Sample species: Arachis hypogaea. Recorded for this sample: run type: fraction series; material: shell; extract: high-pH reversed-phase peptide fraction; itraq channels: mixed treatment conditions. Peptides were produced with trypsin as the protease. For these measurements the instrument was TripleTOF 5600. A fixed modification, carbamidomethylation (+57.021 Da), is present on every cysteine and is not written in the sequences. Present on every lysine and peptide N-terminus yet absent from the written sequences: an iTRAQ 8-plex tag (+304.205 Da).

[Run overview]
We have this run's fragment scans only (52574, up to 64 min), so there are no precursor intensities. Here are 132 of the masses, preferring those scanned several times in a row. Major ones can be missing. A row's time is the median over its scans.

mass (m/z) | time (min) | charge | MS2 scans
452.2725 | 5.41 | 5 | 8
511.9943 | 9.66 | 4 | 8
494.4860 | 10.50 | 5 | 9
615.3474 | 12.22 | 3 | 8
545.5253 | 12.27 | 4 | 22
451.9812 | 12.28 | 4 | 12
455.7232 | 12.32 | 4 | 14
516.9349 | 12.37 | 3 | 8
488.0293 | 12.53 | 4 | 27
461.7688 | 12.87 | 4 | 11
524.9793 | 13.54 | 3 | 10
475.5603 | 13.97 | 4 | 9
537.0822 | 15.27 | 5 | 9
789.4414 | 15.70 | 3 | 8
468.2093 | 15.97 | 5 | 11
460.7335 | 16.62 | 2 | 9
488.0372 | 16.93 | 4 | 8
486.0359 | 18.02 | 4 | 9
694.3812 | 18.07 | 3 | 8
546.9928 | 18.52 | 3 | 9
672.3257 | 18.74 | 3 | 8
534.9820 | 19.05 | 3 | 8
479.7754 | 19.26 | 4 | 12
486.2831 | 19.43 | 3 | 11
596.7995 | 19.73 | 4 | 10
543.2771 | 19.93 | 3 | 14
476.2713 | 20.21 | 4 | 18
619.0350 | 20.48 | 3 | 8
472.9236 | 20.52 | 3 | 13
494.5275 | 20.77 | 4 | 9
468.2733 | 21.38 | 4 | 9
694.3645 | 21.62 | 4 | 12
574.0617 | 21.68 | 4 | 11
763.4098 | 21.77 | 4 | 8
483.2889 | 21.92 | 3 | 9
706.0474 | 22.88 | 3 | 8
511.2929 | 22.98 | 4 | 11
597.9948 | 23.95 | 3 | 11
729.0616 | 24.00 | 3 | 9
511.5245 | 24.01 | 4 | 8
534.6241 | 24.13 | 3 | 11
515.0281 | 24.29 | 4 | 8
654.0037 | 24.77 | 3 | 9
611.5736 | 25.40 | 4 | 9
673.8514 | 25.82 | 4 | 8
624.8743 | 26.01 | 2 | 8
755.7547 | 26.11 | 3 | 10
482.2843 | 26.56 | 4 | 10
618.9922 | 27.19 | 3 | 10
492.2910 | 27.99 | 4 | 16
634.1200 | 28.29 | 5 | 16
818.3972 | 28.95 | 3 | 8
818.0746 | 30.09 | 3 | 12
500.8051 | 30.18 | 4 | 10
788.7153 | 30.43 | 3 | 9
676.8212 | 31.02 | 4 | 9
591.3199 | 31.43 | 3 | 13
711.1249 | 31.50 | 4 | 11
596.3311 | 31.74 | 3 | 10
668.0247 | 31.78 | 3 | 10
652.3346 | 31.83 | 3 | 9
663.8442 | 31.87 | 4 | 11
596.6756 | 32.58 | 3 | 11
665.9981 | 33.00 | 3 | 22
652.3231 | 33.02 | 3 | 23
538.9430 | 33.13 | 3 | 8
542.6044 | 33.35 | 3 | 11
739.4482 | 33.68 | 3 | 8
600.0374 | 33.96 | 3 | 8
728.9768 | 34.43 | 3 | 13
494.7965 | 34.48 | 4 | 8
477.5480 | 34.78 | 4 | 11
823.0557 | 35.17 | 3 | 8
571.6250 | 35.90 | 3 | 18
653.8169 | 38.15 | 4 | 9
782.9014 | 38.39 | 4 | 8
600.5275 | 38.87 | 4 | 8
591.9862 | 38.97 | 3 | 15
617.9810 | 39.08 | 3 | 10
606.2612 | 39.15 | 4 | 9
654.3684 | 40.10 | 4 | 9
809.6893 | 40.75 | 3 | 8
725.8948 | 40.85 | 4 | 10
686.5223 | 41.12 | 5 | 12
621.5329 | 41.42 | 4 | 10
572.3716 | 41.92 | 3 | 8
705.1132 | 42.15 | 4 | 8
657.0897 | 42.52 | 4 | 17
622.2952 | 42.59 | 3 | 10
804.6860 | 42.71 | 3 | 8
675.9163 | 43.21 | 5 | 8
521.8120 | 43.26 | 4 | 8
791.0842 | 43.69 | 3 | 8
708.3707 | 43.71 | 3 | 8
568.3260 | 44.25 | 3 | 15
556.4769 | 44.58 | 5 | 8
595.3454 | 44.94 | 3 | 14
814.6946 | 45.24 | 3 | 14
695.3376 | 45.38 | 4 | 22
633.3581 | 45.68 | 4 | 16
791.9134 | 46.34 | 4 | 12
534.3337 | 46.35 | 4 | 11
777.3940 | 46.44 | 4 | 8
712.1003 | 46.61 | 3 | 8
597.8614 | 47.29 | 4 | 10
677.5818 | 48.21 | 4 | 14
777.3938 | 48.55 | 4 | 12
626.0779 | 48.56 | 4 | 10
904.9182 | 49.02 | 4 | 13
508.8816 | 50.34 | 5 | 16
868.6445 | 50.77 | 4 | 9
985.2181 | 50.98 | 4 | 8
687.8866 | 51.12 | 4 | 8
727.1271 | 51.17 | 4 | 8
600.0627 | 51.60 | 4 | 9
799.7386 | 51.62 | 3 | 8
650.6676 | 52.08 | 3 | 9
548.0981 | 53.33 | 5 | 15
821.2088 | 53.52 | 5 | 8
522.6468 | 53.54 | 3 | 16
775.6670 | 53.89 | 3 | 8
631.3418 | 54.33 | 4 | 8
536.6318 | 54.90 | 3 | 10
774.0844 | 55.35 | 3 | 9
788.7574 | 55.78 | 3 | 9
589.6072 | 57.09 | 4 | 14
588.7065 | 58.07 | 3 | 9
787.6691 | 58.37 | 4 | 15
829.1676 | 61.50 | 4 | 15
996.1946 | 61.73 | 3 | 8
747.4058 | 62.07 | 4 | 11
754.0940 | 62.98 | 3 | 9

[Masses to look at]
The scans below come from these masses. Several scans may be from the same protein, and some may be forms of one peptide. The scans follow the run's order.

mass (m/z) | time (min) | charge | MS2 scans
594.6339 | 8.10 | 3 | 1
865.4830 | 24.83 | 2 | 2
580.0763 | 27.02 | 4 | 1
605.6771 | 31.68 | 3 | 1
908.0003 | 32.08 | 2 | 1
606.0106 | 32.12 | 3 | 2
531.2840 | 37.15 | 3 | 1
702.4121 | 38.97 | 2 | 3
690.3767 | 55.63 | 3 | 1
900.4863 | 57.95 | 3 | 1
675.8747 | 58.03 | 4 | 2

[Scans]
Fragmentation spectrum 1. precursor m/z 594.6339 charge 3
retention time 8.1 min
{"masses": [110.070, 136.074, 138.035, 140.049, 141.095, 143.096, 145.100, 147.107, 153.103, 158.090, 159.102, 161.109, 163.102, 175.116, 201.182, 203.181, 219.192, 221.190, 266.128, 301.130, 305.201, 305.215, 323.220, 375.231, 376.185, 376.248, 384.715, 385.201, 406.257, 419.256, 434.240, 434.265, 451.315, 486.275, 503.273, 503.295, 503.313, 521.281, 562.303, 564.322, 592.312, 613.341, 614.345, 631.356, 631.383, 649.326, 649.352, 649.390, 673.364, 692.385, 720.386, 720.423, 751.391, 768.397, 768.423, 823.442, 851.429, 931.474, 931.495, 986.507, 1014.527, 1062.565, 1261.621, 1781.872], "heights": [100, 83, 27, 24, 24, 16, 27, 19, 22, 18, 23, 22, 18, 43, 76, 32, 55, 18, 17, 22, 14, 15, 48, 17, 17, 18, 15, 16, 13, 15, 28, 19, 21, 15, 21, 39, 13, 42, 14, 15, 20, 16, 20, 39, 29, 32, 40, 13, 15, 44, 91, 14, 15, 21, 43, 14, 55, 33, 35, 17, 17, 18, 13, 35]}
Ranking:
- ESAGAMYHQQLSR, 0.99
Fragment matches: 175.12 -> y1, 375.23 -> y3, 503.30 -> y4, 631.36 -> y5, 768.42 -> y6, 384.72 -> y6^2+, 931.47 -> y7, 1261.62 -> y11, 434.27 -> b1, 521.28 -> b2, 649.35 -> b4, 720.39 -> b5, 851.43 -> b6, 158.09 -> y1-17, 486.28 -> y4-17, 613.34 -> y5-18, 751.39 -> y6-17, 503.27 -> b2-18, 406.26 -> a1, 564.32 -> a3, 266.13 -> internal-HQ, 301.13 -> internal-YH, 110.07 -> immonium H, 136.07 -> immonium Y, 305.22 -> whole tag

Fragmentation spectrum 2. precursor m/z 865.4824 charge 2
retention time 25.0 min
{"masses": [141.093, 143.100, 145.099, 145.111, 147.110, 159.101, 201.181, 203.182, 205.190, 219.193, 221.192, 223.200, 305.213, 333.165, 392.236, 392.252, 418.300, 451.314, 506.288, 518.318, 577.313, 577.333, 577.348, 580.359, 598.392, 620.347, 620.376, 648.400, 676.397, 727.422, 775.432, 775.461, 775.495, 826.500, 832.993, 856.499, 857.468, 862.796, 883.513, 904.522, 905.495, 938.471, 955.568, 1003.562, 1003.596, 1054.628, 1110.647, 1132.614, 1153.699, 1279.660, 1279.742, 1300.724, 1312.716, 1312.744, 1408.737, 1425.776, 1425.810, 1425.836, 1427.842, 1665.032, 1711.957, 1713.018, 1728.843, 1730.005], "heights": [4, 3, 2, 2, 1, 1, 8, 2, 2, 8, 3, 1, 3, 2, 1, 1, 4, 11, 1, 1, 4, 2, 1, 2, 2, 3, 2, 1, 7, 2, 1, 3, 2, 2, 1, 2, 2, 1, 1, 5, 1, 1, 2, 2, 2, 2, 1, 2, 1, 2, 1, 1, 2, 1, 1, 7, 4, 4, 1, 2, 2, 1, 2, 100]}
Ranking:
- SNAVVEVFEK, 0.99
Fragment matches: 451.31 -> y1, 580.36 -> y2, 727.42 -> y3, 826.50 -> y4, 1054.63 -> y6, 1153.70 -> y7, 577.35 -> y7^2+, 392.25 -> b1, 506.29 -> b2, 577.33 -> b3, 676.40 -> b4, 775.46 -> b5, 904.52 -> b6, 1003.56 -> b7, 1279.66 -> b9, 1132.61 -> b8-18, 648.40 -> a4, 856.50 -> precursor-18^2+, 1730.01 -> precursor, 305.21 -> whole tag

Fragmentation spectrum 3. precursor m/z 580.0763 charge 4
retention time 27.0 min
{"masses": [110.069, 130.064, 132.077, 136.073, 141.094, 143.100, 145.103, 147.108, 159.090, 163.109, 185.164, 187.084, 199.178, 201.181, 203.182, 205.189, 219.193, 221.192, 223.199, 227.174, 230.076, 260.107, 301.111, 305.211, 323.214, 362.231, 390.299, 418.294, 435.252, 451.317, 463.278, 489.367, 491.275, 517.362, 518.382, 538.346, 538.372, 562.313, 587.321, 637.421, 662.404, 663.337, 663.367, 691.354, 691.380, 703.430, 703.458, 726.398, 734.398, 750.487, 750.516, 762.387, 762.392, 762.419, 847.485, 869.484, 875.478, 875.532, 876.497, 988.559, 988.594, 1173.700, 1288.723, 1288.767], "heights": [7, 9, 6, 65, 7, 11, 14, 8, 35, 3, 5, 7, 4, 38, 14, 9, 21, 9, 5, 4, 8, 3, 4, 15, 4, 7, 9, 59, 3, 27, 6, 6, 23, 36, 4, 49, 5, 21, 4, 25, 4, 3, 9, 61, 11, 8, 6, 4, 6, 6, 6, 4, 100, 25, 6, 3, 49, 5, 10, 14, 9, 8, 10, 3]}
Ranking:
- LVWYYN(deam)NALGRPNK, 0.70
- LVWYYNN(deam)ALGRPNK, 0.10
- LVWYYNNALGRPNK as its M+1 isotope, 0.05
Fragment matches (top candidate): 451.32 -> y1, 662.40 -> y3, 875.53 -> y5, 1173.70 -> y8, 1288.72 -> y9, 726.40 -> y10^2+, 418.29 -> b1, 517.36 -> b2, 390.30 -> a1, 489.37 -> a2, 301.11 -> internal-N(deam)NA, 136.07 -> immonium Y, 159.09 -> immonium W, 305.21 -> whole tag

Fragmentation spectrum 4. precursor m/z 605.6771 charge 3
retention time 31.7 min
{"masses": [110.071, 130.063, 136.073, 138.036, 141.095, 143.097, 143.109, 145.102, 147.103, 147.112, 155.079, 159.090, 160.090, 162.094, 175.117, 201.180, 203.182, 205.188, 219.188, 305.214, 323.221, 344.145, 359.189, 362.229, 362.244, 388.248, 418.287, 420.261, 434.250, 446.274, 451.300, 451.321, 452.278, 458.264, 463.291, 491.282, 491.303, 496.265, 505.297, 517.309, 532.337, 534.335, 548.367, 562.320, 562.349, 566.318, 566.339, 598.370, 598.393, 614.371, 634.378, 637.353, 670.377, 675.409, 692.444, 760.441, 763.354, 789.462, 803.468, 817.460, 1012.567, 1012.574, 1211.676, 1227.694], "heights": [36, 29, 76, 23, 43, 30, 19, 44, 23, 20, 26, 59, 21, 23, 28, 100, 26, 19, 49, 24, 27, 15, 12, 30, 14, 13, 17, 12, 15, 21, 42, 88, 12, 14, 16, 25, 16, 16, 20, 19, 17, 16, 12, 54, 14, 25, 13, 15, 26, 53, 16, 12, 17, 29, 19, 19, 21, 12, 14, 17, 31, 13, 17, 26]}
Ranking:
- WALQPPGYFK, 0.99
Fragment matches: 451.32 -> y1, 458.26 -> y5^2+, 1012.57 -> y6, 675.41 -> b3, 803.47 -> b4, 463.29 -> a1, 534.34 -> a2, 136.07 -> immonium Y, 159.09 -> immonium W, 305.21 -> whole tag

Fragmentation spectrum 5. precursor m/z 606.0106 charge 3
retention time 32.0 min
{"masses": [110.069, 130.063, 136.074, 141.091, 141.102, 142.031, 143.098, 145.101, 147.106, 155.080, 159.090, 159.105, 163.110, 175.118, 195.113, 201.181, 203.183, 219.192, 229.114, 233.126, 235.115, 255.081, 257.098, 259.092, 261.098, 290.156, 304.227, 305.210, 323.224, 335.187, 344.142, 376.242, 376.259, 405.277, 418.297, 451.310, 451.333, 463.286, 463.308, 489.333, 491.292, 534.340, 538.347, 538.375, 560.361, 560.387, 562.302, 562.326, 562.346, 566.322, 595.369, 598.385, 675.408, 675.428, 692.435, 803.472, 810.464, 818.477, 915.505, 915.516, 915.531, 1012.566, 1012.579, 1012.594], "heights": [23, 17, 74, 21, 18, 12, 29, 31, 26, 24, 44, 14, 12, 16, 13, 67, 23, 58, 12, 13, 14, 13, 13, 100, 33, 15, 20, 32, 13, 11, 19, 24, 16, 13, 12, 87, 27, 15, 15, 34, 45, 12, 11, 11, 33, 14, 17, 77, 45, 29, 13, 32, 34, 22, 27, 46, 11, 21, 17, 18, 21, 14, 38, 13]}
Ranking:
- WALQPPGYFK as its M+1 isotope, 0.99
Fragment matches: 451.31 -> y1, 598.39 -> y2, 818.48 -> y4, 915.53 -> y5, 1012.58 -> y6, 491.29 -> b1, 562.33 -> b2, 675.41 -> b3, 803.47 -> b4, 562.30 -> y7-17^2+, 534.34 -> a2, 136.07 -> immonium Y, 159.09 -> immonium W, 305.21 -> whole tag

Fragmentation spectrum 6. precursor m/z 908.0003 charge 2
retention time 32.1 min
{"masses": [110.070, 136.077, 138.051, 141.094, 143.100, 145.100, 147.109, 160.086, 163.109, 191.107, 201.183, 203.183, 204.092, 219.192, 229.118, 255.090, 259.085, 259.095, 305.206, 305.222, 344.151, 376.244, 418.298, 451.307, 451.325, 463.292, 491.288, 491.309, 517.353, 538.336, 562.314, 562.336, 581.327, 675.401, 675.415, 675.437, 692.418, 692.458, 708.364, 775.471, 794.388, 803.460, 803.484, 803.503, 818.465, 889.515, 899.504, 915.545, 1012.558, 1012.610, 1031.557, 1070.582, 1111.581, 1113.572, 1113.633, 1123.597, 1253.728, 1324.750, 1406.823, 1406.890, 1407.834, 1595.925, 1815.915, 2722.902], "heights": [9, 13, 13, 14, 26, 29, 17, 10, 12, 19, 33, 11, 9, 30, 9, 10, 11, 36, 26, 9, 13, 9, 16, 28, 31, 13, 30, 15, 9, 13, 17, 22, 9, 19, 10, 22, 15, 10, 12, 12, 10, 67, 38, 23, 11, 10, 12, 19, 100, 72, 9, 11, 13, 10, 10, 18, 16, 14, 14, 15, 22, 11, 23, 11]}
The same neutral mass as scan 4, in a different charge state and at about the same time. The peaks in common include that scan's b3, b4, y1 and y6.
Ranking:
- WALQPPGYFK, 0.99
Fragment matches: 451.33 -> y1, 818.47 -> y4, 1012.56 -> y6, 1253.73 -> y8, 1324.75 -> y9, 491.29 -> b1, 562.34 -> b2, 675.42 -> b3, 803.46 -> b4, 1123.60 -> y7-17, 562.31 -> y7-17^2+, 463.29 -> a1, 775.47 -> a4, 899.50 -> precursor-17^2+, 136.08 -> immonium Y

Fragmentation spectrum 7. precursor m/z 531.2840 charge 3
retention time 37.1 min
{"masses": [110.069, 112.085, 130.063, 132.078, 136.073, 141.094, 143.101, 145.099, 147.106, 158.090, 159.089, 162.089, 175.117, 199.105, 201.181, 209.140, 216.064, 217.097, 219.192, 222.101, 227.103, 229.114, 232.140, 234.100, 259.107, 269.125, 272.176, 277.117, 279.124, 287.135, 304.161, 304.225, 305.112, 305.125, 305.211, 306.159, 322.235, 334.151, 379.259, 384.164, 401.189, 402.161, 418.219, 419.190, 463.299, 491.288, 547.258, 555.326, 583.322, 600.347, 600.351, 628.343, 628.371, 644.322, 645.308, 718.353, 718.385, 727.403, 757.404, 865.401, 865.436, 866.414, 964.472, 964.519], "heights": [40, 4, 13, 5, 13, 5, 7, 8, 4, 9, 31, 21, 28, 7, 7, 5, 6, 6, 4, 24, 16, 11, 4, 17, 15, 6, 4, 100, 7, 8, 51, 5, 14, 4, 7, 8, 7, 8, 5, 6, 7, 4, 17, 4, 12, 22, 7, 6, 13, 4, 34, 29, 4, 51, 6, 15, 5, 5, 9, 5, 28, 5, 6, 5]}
Ranking:
- WHVFWLDER, 0.99
Fragment matches: 175.12 -> y1, 304.16 -> y2, 419.19 -> y3, 718.35 -> y5, 865.44 -> y6, 964.47 -> y7, 491.29 -> b1, 628.34 -> b2, 727.40 -> b3, 158.09 -> y1-17, 287.14 -> y2-17, 402.16 -> y3-17, 463.30 -> a1, 600.35 -> a2, 110.07 -> immonium H, 112.09 -> immonium R-17, 159.09 -> immonium W, 305.21 -> whole tag

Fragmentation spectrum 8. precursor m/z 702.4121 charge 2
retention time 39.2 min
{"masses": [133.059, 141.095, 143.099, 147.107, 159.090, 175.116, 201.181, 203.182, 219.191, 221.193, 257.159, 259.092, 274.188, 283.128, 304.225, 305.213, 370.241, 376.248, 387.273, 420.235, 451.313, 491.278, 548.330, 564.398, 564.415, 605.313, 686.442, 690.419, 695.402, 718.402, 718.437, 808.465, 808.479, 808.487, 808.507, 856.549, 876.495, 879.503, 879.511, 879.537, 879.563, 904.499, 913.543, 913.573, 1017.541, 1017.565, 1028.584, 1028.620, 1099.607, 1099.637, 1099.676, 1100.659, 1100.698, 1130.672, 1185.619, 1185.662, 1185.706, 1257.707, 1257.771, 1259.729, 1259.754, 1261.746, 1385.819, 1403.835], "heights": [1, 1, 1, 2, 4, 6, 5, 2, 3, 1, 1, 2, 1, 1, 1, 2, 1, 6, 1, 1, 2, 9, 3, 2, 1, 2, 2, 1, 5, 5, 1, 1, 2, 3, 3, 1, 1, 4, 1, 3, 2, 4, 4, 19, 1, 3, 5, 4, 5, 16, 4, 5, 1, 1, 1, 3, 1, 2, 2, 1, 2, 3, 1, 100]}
Ranking:
- ADGGLWLLVR, 0.99
Fragment matches: 175.12 -> y1, 274.19 -> y2, 387.27 -> y3, 686.44 -> y5, 856.55 -> y7, 913.57 -> y8, 1028.58 -> y9, 376.25 -> b1, 491.28 -> b2, 605.31 -> b4, 718.40 -> b5, 904.50 -> b6, 1017.57 -> b7, 1130.67 -> b8, 257.16 -> y2-17, 370.24 -> y3-17, 876.50 -> a6, 1403.84 -> precursor, 159.09 -> immonium W, 305.21 -> whole tag

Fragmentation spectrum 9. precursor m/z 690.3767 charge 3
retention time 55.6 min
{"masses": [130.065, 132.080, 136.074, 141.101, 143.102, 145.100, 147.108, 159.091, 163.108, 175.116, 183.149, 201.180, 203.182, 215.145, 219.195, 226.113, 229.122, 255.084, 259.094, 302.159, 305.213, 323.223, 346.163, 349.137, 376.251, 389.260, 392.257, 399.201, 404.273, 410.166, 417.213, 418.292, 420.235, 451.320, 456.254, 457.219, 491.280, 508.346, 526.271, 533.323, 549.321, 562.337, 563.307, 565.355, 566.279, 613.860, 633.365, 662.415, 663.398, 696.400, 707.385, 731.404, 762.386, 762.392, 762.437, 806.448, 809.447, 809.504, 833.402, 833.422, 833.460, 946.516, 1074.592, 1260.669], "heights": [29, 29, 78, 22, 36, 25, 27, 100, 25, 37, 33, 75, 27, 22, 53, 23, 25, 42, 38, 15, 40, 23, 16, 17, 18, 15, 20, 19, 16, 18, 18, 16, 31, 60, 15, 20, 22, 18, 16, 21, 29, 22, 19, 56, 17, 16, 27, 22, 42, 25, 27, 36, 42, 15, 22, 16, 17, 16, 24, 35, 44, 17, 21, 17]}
Ranking:
- DAAAEALQWLMGGK, 0.99
Fragment matches: 451.32 -> y1, 508.35 -> y2, 565.36 -> y3, 696.40 -> y4, 420.24 -> b1, 491.28 -> b2, 762.39 -> b5, 833.42 -> b6, 946.52 -> b7, 1074.59 -> b8, 1260.67 -> b9, 159.09 -> immonium W, 305.21 -> whole tag

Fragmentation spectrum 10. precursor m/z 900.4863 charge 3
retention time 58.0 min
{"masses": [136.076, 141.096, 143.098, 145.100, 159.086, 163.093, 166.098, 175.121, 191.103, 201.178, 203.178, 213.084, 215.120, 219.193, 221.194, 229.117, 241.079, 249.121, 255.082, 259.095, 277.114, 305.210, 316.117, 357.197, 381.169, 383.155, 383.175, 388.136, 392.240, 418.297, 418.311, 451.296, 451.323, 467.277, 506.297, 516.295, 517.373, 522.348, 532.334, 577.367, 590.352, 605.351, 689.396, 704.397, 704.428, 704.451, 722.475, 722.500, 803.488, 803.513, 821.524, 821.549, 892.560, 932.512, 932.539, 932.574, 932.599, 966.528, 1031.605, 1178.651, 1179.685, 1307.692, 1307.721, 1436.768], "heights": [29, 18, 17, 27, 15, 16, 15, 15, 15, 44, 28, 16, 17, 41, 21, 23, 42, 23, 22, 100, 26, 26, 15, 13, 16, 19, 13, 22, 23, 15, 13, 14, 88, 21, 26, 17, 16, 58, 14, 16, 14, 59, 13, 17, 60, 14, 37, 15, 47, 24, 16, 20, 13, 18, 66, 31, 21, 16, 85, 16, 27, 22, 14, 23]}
Ranking:
- SNVVVEVFEEEELAVSLAK, 0.99
Fragment matches: 451.32 -> y1, 522.35 -> y2, 722.48 -> y4, 821.55 -> y5, 892.56 -> y6, 392.24 -> b1, 506.30 -> b2, 605.35 -> b3, 704.43 -> b4, 803.49 -> b5, 932.54 -> b6, 1031.61 -> b7, 1178.65 -> b8, 1307.72 -> b9, 1436.77 -> b10, 704.45 -> y4-18, 577.37 -> a3, 388.14 -> internal-EEE

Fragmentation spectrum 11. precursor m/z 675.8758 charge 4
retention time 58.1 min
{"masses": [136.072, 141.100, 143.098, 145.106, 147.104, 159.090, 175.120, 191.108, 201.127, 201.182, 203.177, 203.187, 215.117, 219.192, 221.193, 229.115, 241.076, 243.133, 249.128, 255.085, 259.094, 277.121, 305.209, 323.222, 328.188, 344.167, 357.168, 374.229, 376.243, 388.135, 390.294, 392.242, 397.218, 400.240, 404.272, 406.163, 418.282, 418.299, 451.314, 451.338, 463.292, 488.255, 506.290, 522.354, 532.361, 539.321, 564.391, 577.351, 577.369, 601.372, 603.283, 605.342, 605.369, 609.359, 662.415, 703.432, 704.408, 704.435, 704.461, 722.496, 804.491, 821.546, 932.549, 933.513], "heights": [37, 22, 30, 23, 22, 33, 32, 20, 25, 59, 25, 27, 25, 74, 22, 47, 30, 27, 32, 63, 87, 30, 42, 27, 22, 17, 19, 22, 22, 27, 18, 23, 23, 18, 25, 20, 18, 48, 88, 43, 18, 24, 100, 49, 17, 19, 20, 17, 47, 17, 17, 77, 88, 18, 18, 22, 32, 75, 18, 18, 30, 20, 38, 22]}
Ranking:
- SNVVVEVFEEEELAVSLAK as its M+1 isotope, 0.85
Fragment matches: 451.31 -> y1, 522.35 -> y2, 821.55 -> y5, 392.24 -> b1, 506.29 -> b2, 704.44 -> b4, 932.55 -> b6, 704.46 -> y4-18, 577.37 -> a3, 328.19 -> internal-VVE, 388.14 -> internal-EEE, 406.16 -> internal-FEE

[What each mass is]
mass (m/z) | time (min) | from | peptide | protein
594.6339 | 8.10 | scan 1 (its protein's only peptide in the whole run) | ESAGAMYHQQLSR | Vacuolar protein-sorting-associated protein 36 (A0A445CXW0) (rests on one peptide)
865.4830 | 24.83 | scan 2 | SNAVVEVFEK | a variant or close relative of Probable 6-phosphogluconolactonase (A0A444ZRH0)
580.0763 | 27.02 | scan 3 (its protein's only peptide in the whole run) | LVWYYN(deam)NALGRPNK (uncertain) | Uncharacterized protein (A0A445A7Q0) (rests on one peptide)
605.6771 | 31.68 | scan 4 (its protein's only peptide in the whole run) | WALQPPGYFK | Glycylpeptide N-tetradecanoyltransferase (A0A445BNR8) (rests on one peptide)
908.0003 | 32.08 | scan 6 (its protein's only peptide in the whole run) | WALQPPGYFK | Glycylpeptide N-tetradecanoyltransferase (A0A445BNR8) (rests on one peptide)
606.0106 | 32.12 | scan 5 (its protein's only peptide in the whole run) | WALQPPGYFK as its M+1 isotope | Glycylpeptide N-tetradecanoyltransferase (A0A445BNR8) (rests on one peptide)
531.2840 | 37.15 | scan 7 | WHVFWLDER | Probable 6-phosphogluconolactonase (A0A444ZRH0)
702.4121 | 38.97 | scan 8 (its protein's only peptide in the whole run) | ADGGLWLLVR | Photosynthesis system II assembly factor Ycf48/Hcf136-like domain-containing protein (A0A445A7Z3) (rests on one peptide)
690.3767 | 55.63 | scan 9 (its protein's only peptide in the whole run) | DAAAEALQWLMGGK | RNA helicase (A0A445BES7) (rests on one peptide)
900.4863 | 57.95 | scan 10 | SNVVVEVFEEEELAVSLAK | Probable 6-phosphogluconolactonase (A0A444ZRH0)
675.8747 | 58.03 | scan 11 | SNVVVEVFEEEELAVSLAK as its M+1 isotope | Probable 6-phosphogluconolactonase (A0A444ZRH0)

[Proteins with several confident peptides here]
- Scans 2, 7, 10 and 11: 3 peptides of Probable 6-phosphogluconolactonase (Ahy_B04g073731, A0A444ZRH0) or of its close relatives.